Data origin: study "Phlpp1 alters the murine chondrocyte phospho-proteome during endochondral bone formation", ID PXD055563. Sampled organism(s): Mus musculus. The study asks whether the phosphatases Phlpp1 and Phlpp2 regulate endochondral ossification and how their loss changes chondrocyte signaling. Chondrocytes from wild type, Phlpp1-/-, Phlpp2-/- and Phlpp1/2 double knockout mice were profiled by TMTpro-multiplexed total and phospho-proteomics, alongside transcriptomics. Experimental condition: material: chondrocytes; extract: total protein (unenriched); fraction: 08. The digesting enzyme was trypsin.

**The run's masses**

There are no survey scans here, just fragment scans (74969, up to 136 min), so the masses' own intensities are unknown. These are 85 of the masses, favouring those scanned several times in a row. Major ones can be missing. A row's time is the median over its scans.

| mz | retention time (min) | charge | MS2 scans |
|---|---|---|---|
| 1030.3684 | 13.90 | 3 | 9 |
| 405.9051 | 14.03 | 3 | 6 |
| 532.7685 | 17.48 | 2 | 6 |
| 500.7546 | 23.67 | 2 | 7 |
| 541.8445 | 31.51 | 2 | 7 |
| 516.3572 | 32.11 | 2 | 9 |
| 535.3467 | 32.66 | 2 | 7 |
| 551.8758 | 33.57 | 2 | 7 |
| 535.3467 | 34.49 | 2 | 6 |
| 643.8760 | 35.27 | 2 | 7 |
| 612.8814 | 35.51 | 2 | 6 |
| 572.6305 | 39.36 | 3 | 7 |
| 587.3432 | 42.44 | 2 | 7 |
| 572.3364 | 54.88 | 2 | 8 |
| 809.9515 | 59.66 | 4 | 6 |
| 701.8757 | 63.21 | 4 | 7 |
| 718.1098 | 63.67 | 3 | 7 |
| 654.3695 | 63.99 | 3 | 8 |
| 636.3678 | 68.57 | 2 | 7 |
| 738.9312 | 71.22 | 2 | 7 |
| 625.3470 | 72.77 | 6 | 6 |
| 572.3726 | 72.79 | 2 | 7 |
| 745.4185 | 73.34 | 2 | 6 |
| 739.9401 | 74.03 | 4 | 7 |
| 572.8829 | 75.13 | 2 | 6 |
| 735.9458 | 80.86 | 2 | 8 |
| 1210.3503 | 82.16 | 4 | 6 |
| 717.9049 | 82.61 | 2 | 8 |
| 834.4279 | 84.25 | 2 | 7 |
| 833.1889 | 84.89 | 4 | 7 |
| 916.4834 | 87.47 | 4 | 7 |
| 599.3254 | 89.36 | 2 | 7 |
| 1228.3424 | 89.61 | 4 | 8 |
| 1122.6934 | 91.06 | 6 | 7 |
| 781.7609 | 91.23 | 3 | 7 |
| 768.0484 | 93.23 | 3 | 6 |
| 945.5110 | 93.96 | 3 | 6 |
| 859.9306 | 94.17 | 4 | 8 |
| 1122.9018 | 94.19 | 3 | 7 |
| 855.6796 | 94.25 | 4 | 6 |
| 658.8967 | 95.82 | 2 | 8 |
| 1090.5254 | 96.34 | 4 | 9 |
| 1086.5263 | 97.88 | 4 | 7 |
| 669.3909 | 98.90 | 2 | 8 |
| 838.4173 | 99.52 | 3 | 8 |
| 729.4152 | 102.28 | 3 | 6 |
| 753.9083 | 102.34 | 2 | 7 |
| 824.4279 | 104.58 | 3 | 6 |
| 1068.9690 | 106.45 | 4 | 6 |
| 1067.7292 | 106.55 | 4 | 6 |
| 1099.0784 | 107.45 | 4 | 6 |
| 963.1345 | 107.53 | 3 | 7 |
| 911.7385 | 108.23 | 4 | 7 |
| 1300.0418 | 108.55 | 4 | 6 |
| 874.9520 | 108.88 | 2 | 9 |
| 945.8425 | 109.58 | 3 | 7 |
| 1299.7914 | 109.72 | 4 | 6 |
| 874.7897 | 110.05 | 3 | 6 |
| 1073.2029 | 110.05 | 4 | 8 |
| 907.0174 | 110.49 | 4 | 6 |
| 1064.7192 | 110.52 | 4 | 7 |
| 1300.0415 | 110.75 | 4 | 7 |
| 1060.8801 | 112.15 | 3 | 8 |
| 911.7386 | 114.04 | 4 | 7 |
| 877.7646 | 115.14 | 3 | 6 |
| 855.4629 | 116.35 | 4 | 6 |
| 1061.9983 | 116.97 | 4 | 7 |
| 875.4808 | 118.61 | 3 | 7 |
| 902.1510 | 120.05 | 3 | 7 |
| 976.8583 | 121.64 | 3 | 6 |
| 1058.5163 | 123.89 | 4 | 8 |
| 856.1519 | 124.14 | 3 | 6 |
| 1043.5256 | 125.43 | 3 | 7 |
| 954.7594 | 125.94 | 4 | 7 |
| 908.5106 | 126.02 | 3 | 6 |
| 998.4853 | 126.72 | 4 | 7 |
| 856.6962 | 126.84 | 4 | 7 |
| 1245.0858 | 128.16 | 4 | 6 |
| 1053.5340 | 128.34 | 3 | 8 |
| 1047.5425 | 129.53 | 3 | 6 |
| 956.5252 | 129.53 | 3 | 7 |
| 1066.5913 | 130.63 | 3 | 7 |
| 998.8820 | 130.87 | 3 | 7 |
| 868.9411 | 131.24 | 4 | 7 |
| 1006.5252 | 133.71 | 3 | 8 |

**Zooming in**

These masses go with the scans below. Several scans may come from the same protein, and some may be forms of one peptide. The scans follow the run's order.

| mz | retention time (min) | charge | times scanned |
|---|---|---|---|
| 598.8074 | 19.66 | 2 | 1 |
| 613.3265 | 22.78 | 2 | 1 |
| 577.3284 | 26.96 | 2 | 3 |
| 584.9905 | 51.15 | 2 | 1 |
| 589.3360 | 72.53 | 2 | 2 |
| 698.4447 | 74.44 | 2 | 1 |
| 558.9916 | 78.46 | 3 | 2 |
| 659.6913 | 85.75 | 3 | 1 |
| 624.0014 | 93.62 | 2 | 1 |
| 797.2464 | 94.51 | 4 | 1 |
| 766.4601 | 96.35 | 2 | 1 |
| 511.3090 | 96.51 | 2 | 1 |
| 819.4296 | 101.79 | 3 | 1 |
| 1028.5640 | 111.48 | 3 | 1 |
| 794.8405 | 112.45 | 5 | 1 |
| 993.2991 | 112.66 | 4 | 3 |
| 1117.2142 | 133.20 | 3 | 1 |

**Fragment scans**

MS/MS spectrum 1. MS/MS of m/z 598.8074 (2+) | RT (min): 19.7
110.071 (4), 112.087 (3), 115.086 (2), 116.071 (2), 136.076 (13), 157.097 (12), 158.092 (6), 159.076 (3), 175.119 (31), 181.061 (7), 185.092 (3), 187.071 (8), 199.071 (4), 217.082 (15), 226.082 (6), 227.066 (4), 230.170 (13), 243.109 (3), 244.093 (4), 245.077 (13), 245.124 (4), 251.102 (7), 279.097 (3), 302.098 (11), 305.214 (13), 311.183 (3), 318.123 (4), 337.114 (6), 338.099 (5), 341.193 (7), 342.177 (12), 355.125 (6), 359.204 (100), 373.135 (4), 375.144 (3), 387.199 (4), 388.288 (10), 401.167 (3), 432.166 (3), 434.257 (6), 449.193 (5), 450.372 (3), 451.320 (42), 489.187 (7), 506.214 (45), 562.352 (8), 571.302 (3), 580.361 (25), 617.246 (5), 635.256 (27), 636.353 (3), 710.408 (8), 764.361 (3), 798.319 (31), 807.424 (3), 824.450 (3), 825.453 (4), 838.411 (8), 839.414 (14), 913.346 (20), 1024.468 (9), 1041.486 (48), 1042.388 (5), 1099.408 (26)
Assignments: 359.204 is y_3, 175.119 is y_1, 305.214 is whole tag, 342.177 is y_3-NH3, 838.411 is b_5, 341.193 is y_3-H2O, 434.257 is b_1, 158.092 is y_1-NH3, 245.124 is y_2-NH3, 112.087 is imm R-NH3, 636.353 is b_3, 401.167 is internal TSDP
Putative peptide: [TMTpro]-ETTSDPSR - 95%
Protein: Tensin-1 (Tns1, E9Q0S6)

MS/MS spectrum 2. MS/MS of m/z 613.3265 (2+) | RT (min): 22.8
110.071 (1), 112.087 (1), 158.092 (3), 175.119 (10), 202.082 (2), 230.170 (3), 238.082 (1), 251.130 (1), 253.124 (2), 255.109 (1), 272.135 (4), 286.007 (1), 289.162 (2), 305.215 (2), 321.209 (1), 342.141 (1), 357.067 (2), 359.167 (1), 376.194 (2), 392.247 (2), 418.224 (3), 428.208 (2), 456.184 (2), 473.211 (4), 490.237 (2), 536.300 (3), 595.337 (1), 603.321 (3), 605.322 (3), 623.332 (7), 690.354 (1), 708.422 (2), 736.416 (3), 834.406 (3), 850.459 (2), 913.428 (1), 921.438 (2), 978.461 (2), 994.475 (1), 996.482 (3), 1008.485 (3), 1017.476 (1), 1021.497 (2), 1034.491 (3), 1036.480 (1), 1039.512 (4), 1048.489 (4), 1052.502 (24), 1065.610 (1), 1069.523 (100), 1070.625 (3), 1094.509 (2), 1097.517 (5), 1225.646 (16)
Assignments: 1225.646 is precursor, 175.119 is y_1, 623.332 is b_4, 473.211 is y_4-NH3, 272.135 is y_2-NH3, 736.416 is b_5, 158.092 is y_1-NH3, 536.300 is b_3, 834.406 is y_8, 605.322 is b_4-H2O, 603.321 is y_5, 376.194 is y_3, 850.459 is b_6, 289.162 is y_2, 305.215 is whole tag, 392.247 is b_1, 490.237 is y_4, 708.422 is a_5, 690.354 is y_6, 112.087 is imm R-NH3, 595.337 is a_4, 359.167 is y_3-NH3
Putative peptide: [TMTpro]-SGSSLNSNR - 99%
Protein: Proline-rich coiled-coil 2C (Prrc2c, S4R294)

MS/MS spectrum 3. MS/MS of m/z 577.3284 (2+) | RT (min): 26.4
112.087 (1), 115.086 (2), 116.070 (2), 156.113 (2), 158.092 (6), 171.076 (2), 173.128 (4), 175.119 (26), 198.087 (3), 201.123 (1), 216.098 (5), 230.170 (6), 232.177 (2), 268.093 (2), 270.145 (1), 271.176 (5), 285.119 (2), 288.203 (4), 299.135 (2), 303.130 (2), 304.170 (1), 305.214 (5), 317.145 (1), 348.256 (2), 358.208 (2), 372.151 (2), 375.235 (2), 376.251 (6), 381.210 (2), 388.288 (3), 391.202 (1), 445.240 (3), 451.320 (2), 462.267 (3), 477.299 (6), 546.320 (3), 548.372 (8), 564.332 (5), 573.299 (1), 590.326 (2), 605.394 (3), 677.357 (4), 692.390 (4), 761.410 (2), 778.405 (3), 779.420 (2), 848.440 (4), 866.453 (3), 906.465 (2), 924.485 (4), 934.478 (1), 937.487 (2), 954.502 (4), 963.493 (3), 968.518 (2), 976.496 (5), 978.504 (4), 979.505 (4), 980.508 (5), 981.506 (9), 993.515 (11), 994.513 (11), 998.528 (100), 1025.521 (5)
Assignments: 175.119 is y_1, 477.299 is b_2, 376.251 is b_1, 158.092 is y_1-NH3, 305.214 is whole tag, 564.332 is b_3, 271.176 is y_2-NH3, 848.440 is b_6-H2O, 692.390 is b_4, 677.357 is y_6, 288.203 is y_2, 778.405 is y_7, 546.320 is b_3-H2O, 462.267 is y_4, 445.240 is y_4-NH3, 866.453 is b_6, 375.235 is y_3, 779.420 is b_5, 348.256 is a_1, 285.119 is internal SQS-H2O, 590.326 is y_5, 299.135 is internal TSQ-H2O, 358.208 is y_3-NH3, 761.410 is b_5-H2O, 303.130 is internal SQS, 573.299 is y_5-NH3, 317.145 is internal TSQ, 112.087 is imm R-NH3
Putative peptide: [TMTpro]-ATSQSSIR - 99%
Protein: Thioredoxin-related transmembrane protein 1 (Tmx1, Q8VBT0)

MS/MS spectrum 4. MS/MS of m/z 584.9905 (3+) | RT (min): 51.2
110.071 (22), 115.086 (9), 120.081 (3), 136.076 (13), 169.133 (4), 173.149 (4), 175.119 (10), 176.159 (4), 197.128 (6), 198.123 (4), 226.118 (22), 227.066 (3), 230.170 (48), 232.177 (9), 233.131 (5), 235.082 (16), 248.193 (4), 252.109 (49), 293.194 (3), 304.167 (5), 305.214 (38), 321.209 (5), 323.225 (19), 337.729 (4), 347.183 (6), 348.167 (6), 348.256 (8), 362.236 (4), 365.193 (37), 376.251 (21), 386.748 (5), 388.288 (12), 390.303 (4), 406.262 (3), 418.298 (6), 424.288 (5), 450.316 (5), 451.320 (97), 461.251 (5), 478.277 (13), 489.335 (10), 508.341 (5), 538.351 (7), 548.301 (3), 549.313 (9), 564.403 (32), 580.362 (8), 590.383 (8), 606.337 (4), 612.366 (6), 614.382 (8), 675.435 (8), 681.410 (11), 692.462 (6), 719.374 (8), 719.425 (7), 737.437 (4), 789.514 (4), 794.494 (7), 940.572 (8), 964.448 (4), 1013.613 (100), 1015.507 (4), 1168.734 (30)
Assignments: 451.320 is y_1, 252.109 is b_2, 305.214 is whole tag, 365.193 is b_3, 564.403 is y_2, 110.071 is imm H, 235.082 is b_2-NH3, 478.277 is b_4, 549.313 is b_5, 675.435 is y_3-NH3, 348.167 is b_3-NH3, 692.462 is y_3, 347.183 is b_3-H2O, 386.748 is y_4-NH3(2+), 461.251 is b_4-NH3, 789.514 is y_4, 606.337 is b_6, 964.448 is b_9
Putative peptide: NHILAGNEDPQLK[TMTpro] - 99%
Protein: GATOR2 complex protein MIOS (Mios, Q8VE19)

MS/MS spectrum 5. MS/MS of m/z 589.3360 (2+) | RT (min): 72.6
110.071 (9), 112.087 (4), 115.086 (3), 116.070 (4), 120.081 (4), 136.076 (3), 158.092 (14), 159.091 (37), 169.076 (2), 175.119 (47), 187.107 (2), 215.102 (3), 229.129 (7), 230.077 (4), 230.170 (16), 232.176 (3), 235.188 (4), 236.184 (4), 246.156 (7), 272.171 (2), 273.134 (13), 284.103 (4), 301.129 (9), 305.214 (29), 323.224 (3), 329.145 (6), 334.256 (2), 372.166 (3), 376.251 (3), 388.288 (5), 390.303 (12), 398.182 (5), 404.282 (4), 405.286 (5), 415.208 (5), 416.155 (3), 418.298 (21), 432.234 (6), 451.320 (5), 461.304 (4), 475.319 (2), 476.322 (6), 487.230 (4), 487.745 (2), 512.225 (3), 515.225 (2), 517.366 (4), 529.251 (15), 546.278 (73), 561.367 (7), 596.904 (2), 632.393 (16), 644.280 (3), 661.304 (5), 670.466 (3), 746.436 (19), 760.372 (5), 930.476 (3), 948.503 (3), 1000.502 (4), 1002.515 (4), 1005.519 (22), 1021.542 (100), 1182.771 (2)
Assignments: 546.278 is y_4, 175.119 is y_1, 159.091 is imm W, 305.214 is whole tag, 418.298 is b_1, 746.436 is b_4, 632.393 is b_3, 529.251 is y_4-NH3, 158.092 is y_1-NH3, 273.134 is internal NW-CO, 390.303 is a_1, 301.129 is internal NW, 229.129 is y_2-NH3, 246.156 is y_2, 329.145 is internal VDN, 432.234 is y_3, 661.304 is y_5, 415.208 is y_3-NH3, 760.372 is y_6, 230.077 is internal DN, 517.366 is b_2, 112.087 is imm R-NH3, 215.102 is internal VD, 644.280 is y_5-NH3, 416.155 is internal DNW, 372.166 is internal NWA, 187.107 is internal VD-CO, 515.225 is internal VDNW
Putative peptide: [TMTpro]-LVDNWAR - 99%
Protein: Serine/threonine-protein kinase WNK1 (Wnk1, P83741)

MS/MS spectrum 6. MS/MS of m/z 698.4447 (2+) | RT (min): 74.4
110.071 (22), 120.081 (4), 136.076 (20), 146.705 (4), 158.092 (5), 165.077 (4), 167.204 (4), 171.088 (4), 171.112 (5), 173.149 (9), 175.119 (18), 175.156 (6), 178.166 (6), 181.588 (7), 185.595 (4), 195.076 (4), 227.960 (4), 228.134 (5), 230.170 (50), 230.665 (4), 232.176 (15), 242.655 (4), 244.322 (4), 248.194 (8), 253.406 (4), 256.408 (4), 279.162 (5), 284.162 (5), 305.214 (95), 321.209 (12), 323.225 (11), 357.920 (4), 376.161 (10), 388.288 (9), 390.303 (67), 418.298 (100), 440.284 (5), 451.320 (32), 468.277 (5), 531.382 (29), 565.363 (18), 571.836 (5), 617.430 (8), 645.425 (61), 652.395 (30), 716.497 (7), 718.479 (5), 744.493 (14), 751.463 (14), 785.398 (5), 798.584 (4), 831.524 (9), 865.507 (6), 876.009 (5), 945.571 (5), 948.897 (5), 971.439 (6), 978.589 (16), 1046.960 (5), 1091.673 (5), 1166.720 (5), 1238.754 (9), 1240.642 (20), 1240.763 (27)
Assignments: 418.298 is b_1, 305.214 is whole tag, 390.303 is a_1, 645.425 is b_3, 451.320 is y_1, 652.395 is y_3, 531.382 is b_2, 565.363 is y_2, 978.589 is y_6, 751.463 is y_4, 744.493 is b_4, 831.524 is b_5, 617.430 is a_3, 716.497 is a_4, 865.507 is y_5, 228.134 is internal LN, 945.571 is b_6
Putative peptide: [TMTpro]-ILNVSNK[TMTpro] - 99%
Protein: Serine/threonine-protein kinase WNK1 (Wnk1, P83741)

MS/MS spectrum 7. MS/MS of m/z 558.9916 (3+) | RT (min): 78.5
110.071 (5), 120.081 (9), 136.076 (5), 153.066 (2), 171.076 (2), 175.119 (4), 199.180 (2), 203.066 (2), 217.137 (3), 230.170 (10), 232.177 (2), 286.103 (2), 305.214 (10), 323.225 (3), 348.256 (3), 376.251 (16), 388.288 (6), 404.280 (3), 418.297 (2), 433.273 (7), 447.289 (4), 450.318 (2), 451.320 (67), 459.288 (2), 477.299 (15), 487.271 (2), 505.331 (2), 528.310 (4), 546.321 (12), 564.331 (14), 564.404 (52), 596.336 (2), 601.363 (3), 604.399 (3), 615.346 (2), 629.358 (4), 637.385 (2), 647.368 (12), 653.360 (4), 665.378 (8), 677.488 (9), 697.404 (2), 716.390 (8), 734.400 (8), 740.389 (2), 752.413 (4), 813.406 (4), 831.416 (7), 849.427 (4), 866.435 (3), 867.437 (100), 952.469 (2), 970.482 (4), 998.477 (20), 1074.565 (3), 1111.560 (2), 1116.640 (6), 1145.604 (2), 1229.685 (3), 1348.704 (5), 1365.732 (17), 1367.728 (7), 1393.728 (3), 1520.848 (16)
Assignments: 867.437 is b_6, 451.320 is y_1, 564.404 is y_2, 998.477 is b_7, 376.251 is b_1, 477.299 is b_2, 564.331 is b_3, 546.321 is b_3-H2O, 647.368 is b_4-H2O, 305.214 is whole tag, 677.488 is y_3, 734.400 is b_5-H2O, 665.378 is b_4, 970.482 is a_7, 849.427 is b_6-H2O, 752.413 is b_5, 348.256 is a_1, 1111.560 is b_8, 459.288 is b_2-H2O, 203.066 is internal SD, 637.385 is a_4
Putative peptide: [TMTpro]-ATSTSDMLLK[TMTpro] - 99%
Protein: Pre-mRNA-splicing factor RBM22 (Rbm22, Q8BHS3)

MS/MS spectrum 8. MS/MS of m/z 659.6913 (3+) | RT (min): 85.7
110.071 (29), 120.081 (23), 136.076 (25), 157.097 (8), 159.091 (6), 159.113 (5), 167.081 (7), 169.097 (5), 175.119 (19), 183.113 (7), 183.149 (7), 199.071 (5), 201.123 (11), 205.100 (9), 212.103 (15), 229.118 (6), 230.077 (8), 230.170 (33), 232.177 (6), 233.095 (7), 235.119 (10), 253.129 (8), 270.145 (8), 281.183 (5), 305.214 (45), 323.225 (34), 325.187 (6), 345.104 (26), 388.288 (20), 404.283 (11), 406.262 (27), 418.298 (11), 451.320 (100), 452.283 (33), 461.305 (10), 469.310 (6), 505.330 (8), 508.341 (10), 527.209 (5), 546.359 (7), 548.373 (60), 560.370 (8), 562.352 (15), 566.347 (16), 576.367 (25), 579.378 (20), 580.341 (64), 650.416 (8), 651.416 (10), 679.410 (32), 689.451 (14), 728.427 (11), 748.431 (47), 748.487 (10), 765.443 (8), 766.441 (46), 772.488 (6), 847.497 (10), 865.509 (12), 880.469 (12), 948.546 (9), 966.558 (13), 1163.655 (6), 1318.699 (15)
Assignments: 451.320 is y_1, 580.341 is b_2, 748.431 is b_4-H2O, 766.441 is b_4, 305.214 is whole tag, 452.283 is b_1, 679.410 is b_3, 120.081 is imm F, 579.378 is y_2, 562.352 is y_2-NH3, 966.558 is b_6, 880.469 is y_5, 865.509 is b_5, 201.123 is internal VT, 651.416 is a_3, 847.497 is b_5-H2O, 948.546 is b_6-H2O, 205.100 is internal TM-CO, 765.443 is y_4, 650.416 is y_3, 183.113 is internal VT-H2O, 233.095 is internal TM
Putative peptide: [TMTpro]-FQVSVTMDDAQK[TMTpro] - 99%
Protein: Serine/threonine-protein kinase WNK1 (Wnk1, P83741)

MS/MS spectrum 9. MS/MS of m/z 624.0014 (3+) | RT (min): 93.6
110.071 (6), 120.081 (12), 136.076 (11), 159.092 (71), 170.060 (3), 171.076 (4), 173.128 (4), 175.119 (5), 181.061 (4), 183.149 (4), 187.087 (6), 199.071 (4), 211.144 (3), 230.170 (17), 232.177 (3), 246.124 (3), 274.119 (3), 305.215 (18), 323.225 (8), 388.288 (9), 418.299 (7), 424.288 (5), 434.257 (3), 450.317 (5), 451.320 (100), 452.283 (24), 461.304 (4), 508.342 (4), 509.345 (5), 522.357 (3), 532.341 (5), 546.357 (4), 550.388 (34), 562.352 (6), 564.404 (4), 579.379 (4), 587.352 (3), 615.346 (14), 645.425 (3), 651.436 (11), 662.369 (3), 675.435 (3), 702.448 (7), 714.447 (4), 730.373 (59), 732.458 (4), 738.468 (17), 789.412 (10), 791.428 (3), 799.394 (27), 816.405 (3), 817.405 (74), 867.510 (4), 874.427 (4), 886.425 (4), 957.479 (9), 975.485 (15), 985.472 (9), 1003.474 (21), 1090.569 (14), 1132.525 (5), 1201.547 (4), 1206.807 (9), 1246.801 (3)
Assignments: 451.320 is y_1, 817.405 is b_4, 159.092 is imm W, 730.373 is b_3, 550.388 is y_2, 799.394 is b_4-H2O, 452.283 is b_1, 305.215 is whole tag, 738.468 is y_4, 615.346 is b_2, 120.081 is imm F, 651.436 is y_3, 136.076 is imm Y, 789.412 is a_4, 985.472 is b_5-H2O, 424.288 is a_1, 1132.525 is b_6, 867.510 is y_5, 1201.547 is b_7-H2O, 587.352 is a_2, 274.119 is internal SW, 434.257 is y_5(2+), 246.124 is internal SW-CO
Putative peptide: [TMTpro]-FYDSWESTVK[TMTpro] - 99%
Protein: Serine/threonine-protein kinase WNK1 (Wnk1, P83741)

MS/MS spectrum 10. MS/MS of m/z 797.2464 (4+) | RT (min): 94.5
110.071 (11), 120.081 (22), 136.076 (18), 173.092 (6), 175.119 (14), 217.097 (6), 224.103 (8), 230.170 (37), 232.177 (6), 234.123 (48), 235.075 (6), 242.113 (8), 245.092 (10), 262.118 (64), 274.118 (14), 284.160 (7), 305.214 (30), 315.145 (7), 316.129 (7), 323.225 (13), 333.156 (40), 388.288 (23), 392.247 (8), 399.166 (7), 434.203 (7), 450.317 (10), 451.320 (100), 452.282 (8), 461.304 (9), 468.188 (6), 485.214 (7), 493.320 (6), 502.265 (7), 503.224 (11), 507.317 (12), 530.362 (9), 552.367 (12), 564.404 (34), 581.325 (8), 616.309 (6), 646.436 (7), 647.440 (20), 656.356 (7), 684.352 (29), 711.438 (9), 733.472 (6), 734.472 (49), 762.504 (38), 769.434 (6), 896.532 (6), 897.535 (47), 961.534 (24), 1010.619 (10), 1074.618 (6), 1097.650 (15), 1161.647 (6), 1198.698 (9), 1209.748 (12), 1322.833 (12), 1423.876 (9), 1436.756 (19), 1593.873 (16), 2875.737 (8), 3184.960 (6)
Assignments: 451.320 is y_1, 762.504 is y_4, 305.214 is whole tag, 120.081 is imm F, 647.440 is y_3-H2O, 1322.833 is b_6, 552.367 is y_2, 507.317 is b_3(2+), 1209.748 is b_5, 1423.876 is b_7, 581.325 is b_2, 452.282 is b_1, 646.436 is y_6(2+)
Putative peptide: [TMTpro]-FEK[TMTpro]PVLTLTEQPK[TMTpro]PLTK[TMTpro] - 99%
Protein: GATOR2 complex protein MIOS (Mios, Q8VE19)

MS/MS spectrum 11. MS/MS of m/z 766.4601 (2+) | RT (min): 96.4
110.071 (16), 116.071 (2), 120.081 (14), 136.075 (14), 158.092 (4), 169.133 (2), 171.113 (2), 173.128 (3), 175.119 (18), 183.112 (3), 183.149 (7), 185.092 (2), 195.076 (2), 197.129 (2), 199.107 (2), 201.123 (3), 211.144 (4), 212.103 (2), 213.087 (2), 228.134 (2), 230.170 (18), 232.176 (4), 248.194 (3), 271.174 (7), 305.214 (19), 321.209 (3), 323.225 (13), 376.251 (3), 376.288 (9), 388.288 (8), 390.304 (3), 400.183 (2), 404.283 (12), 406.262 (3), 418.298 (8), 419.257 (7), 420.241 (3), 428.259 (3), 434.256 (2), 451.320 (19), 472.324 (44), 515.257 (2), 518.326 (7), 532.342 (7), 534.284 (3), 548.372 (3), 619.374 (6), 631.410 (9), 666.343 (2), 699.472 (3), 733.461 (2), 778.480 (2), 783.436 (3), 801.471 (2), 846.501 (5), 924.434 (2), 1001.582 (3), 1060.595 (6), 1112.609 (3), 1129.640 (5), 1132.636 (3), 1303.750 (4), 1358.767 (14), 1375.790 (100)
Assignments: 472.324 is y_4, 305.214 is whole tag, 175.119 is y_1, 404.283 is b_1, 376.288 is a_1, 532.342 is b_2, 271.174 is y_2-NH3, 619.374 is b_3, 1060.595 is b_7, 846.501 is b_5, 158.092 is y_1-NH3, 783.436 is y_7-NH3, 400.183 is internal NVDA
Putative peptide: [TMTpro]-VQSLNVDAIIR - 99%
Protein: Pre-mRNA-splicing factor SYF1 (Xab2, Q9DCD2)

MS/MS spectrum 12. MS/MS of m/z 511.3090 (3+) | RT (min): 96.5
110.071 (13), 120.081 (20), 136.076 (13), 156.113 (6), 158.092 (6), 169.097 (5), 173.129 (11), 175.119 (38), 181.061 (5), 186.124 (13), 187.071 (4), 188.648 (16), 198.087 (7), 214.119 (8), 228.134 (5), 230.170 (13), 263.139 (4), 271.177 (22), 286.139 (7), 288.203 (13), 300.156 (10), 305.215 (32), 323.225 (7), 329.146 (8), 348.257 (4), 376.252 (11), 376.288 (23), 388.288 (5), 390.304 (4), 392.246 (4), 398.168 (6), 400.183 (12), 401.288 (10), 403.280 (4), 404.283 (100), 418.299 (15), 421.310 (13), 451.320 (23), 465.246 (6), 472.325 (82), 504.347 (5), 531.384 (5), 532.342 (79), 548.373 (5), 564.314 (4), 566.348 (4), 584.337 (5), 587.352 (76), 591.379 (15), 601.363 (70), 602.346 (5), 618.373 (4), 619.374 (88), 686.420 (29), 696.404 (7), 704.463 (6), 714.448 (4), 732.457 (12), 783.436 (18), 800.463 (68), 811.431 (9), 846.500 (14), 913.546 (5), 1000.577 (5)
The same neutral mass as scan 11, at another charge and at about the same time. Shared peaks include scan 11's b_1, b_2, b_3, b_5, y_1 and y_4.
Assignments: 404.283 is b_1, 619.374 is b_3, 472.325 is y_4, 532.342 is b_2, 587.352 is y_5, 601.363 is b_3-H2O, 800.463 is y_7, 175.119 is y_1, 305.215 is whole tag, 686.420 is y_6, 376.288 is a_1, 271.177 is y_2-NH3, 783.436 is y_7-NH3, 591.379 is a_3, 846.500 is b_5, 288.203 is y_2, 186.124 is internal NV-CO, 400.183 is internal NVDA, 732.457 is b_4, 401.288 is y_3, 300.156 is internal DAI, 214.119 is internal NV, 329.146 is internal NVD, 286.139 is internal VDA, 158.092 is y_1-NH3, 704.463 is a_4, 228.134 is internal LN, 602.346 is b_3-NH3, 504.347 is a_2, 1000.577 is y_9, 913.546 is y_8, 714.448 is b_4-H2O, 187.071 is internal DA
Putative peptide: [TMTpro]-VQSLNVDAIIR - 99%
Protein: Pre-mRNA-splicing factor SYF1 (Xab2, Q9DCD2)

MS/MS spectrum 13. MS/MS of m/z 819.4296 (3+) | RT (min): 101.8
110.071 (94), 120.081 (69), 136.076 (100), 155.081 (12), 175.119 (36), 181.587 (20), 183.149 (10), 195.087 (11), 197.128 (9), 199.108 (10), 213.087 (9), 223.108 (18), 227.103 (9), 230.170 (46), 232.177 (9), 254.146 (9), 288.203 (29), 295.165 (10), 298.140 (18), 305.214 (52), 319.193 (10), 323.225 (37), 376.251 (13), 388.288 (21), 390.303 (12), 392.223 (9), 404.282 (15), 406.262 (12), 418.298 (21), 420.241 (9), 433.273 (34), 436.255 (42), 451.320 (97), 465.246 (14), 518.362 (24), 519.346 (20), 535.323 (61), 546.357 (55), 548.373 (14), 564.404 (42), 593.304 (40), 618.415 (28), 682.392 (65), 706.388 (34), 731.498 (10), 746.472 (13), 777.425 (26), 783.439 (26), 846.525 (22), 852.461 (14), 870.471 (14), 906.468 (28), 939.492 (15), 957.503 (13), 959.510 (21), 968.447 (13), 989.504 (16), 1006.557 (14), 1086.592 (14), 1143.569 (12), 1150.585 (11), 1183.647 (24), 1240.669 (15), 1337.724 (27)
Assignments: 136.076 is imm Y, 451.320 is y_1, 120.081 is imm F, 305.214 is whole tag, 564.404 is y_2, 593.304 is b_2, 706.388 is b_3, 906.468 is b_5, 777.425 is b_4, 989.504 is b_6-H2O, 465.246 is b_1
Putative peptide: [TMTpro]-C[Carbamidomethyl]QIAETFGFQENYIK[TMTpro] - 99%
Protein: NEDD8 ultimate buster 1 (Nub1, P54729)

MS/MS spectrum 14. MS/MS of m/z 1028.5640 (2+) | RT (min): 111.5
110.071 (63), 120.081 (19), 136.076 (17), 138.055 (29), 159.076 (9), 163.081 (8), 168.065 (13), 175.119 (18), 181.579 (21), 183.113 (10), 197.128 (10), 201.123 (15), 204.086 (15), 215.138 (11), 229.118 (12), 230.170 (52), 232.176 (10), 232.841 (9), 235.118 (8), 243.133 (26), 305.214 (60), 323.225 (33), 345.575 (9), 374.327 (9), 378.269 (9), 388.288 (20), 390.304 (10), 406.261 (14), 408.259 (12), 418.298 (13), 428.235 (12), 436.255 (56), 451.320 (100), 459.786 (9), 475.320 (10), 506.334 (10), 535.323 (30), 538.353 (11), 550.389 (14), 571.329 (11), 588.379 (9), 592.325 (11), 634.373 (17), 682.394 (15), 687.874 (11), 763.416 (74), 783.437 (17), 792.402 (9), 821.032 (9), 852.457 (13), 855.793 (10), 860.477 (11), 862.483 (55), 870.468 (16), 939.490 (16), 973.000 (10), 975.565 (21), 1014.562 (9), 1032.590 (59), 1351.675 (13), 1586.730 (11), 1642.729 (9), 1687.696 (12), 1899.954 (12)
Assignments: none made
Putative peptide: unknown

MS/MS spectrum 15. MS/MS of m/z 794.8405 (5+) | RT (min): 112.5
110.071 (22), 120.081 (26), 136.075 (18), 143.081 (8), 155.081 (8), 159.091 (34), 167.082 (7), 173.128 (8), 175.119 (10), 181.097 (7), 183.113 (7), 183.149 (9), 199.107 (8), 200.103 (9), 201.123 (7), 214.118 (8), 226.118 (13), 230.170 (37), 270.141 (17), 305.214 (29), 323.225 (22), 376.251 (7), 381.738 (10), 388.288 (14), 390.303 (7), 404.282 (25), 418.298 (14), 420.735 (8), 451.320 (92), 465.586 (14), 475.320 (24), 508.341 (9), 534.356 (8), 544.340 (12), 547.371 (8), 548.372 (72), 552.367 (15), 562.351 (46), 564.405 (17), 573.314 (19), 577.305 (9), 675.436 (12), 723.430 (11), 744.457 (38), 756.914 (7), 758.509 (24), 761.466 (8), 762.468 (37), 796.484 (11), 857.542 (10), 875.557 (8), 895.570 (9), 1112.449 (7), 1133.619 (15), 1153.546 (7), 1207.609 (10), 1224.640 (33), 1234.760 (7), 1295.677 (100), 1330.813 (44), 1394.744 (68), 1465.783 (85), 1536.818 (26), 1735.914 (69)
Assignments: 1295.677 is b_10, 451.320 is y_1, 1465.783 is b_12, 548.372 is y_2, 1735.914 is b_15, 1394.744 is b_11, 1330.813 is y_10, 1224.640 is b_9, 305.214 is whole tag, 1536.818 is b_13, 120.081 is imm F, 758.509 is y_4, 110.071 is imm H, 573.314 is internal PPGALH, 226.118 is internal PGA, 1207.609 is b_9-NH3, 200.103 is internal AQ, 577.305 is b_8(2+), 895.570 is y_5, 173.128 is internal TV-CO, 214.118 is internal AAA, 155.081 is internal PG, 420.735 is b_5(2+), 143.081 is internal AA, 183.113 is internal TV-H2O, 201.123 is internal TV, 376.251 is b_1
Putative peptide: [TMTpro]-AAQHQANQAAVAAQAAAAAATVMAFPPGALHPLPK[TMTpro] - 90%
Protein: Isoform 2 of Muscleblind-like protein 2 (Mbnl2, Q8C181-2)

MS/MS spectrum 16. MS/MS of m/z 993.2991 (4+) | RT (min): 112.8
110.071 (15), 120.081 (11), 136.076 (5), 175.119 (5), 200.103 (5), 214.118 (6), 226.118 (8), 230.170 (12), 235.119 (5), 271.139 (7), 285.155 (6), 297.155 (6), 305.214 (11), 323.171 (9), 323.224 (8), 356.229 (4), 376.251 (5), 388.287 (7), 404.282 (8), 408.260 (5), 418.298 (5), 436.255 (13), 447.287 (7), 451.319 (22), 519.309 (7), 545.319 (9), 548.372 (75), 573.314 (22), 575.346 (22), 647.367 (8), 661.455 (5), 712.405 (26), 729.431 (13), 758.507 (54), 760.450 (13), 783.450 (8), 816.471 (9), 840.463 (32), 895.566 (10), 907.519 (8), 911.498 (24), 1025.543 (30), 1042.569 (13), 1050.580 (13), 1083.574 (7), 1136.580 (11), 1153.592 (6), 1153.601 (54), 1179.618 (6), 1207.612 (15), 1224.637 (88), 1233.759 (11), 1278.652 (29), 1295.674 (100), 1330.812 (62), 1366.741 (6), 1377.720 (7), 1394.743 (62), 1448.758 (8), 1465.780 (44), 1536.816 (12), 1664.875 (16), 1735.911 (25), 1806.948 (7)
Same neutral mass as scan 15, at another charge and at about the same time. Shared peaks include scan 15's b_12, b_13, b_15, y_1, y_2, y_4, y_5 and y_10.
Assignments: 1295.674 is b_10, 1224.637 is b_9, 548.372 is y_2, 1330.812 is y_10, 1394.743 is b_11, 758.507 is y_4, 1153.601 is b_8, 1465.780 is b_12, 840.463 is b_5, 1025.543 is b_7, 1278.652 is b_10-NH3, 712.405 is b_4, 1735.911 is b_15, 911.498 is b_6, 575.346 is b_3, 573.314 is internal PPGALH, 451.319 is y_1, 1664.875 is b_14, 1207.612 is b_9-NH3, 110.071 is imm H, 436.255 is internal PPGAL, 1536.816 is b_13, 305.214 is whole tag, 120.081 is imm F, 1136.580 is b_8-NH3, 1233.759 is y_9, 895.566 is y_5, 323.171 is internal PPGA, 226.118 is internal PGA, 1448.758 is b_12-NH3, 1806.948 is b_16, 271.139 is internal QAA, 1377.720 is b_11-NH3, 447.287 is b_2, 285.155 is internal AAAA, 214.118 is internal AAA, 1366.741 is a_11, 376.251 is b_1, 661.455 is y_3, 200.103 is internal AQ, 235.119 is internal HP
Putative peptide: [TMTpro]-AAQHQANQAAVAAQAAAAAATVMAFPPGALHPLPK[TMTpro] - 99%
Protein: Isoform 2 of Muscleblind-like protein 2 (Mbnl2, Q8C181-2)

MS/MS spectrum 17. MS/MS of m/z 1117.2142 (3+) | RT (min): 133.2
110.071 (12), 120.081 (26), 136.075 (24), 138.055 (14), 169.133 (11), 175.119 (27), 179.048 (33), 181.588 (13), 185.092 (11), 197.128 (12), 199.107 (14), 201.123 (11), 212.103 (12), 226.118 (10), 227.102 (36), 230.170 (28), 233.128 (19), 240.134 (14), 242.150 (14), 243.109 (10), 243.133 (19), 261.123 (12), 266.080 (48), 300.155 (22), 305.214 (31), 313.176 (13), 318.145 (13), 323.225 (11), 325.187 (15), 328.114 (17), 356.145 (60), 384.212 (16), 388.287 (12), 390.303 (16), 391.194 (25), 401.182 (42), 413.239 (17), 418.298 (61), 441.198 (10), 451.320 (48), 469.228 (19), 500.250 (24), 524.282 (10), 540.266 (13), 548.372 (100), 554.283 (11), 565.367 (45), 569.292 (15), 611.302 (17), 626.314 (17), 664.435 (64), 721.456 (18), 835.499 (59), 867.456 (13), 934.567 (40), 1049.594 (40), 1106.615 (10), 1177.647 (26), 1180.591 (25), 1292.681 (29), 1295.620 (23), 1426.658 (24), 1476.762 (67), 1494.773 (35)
Assignments: 1476.762 is b_12-H2O, 664.435 is b_3, 418.298 is b_1, 356.145 is internal PEE, 835.499 is b_5, 266.080 is y_2, 565.367 is b_2, 934.567 is b_6, 1049.594 is b_7, 227.102 is internal PE, 1494.773 is b_12, 179.048 is y_1, 305.214 is whole tag, 1292.681 is b_10, 120.081 is imm F, 1177.647 is b_9, 136.075 is imm Y, 300.155 is internal TTP, 469.228 is internal PEEL, 233.128 is internal PY-CO, 243.133 is internal EL, 721.456 is b_4, 611.302 is internal PEELAA, 390.303 is a_1, 199.107 is internal TP, 318.145 is internal PYG, 540.266 is internal PEELA, 261.123 is internal PY, 201.123 is internal TV, 1106.615 is b_8
Putative peptide: [TMTpro]-IFVGNVDGADTTPEELAALFAPYGTVMSC[Carbamidomethyl] - 90%
Protein: RNA-binding protein 14 (Rbm14, Q8C2Q3)

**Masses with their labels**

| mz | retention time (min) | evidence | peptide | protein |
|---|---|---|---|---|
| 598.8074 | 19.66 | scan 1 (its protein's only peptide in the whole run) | [TMTpro]-ETTSDPSR | Tns1 (rests on one peptide) |
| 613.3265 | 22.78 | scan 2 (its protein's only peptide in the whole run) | [TMTpro]-SGSSLNSNR | Prrc2c (rests on one peptide) |
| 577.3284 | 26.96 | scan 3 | [TMTpro]-ATSQSSIR | Tmx1 |
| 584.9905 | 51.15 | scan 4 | NHILAGNEDPQLK[TMTpro] | Mios |
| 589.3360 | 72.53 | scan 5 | [TMTpro]-LVDNWAR | Wnk1 |
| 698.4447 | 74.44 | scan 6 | [TMTpro]-ILNVSNK[TMTpro] | Wnk1 |
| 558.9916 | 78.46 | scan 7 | [TMTpro]-ATSTSDMLLK[TMTpro] | Rbm22 |
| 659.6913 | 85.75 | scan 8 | [TMTpro]-FQVSVTMDDAQK[TMTpro] | Wnk1 |
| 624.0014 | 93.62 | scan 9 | [TMTpro]-FYDSWESTVK[TMTpro] | Wnk1 |
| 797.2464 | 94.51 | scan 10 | [TMTpro]-FEK[TMTpro]PVLTLTEQPK[TMTpro]PLTK[TMTpro] | Mios |
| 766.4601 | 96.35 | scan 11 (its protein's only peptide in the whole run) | [TMTpro]-VQSLNVDAIIR | Xab2 (rests on one peptide) |
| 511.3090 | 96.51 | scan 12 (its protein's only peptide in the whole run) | [TMTpro]-VQSLNVDAIIR | Xab2 (rests on one peptide) |
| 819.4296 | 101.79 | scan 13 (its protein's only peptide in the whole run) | [TMTpro]-C[Carbamidomethyl]QIAETFGFQENYIK[TMTpro] | Nub1 (rests on one peptide) |
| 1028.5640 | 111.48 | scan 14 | unknown | - |
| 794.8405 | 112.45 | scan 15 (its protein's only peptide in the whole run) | [TMTpro]-AAQHQANQAAVAAQAAAAAATVMAFPPGALHPLPK[TMTpro] | Mbnl2 (rests on one peptide) |
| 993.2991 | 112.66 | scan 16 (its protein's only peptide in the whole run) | [TMTpro]-AAQHQANQAAVAAQAAAAAATVMAFPPGALHPLPK[TMTpro] | Mbnl2 (rests on one peptide) |
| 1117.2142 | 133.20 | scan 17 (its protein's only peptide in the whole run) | [TMTpro]-IFVGNVDGADTTPEELAALFAPYGTVMSC[Carbamidomethyl] | Rbm14 (rests on one peptide) |

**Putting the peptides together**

- Scans 4 and 10: 2 peptides of GATOR2 complex protein MIOS (Mios, Q8VE19). These scans cover residues 256-272 and 412-424 of its 875 residues.
- Scans 5, 6, 8 and 9: 4 peptides of Serine/threonine-protein kinase WNK1 (Wnk1, P83741). These scans cover residues 283-292, 1117-1123, 1855-1866 and 2248-2254 of its 2377 residues.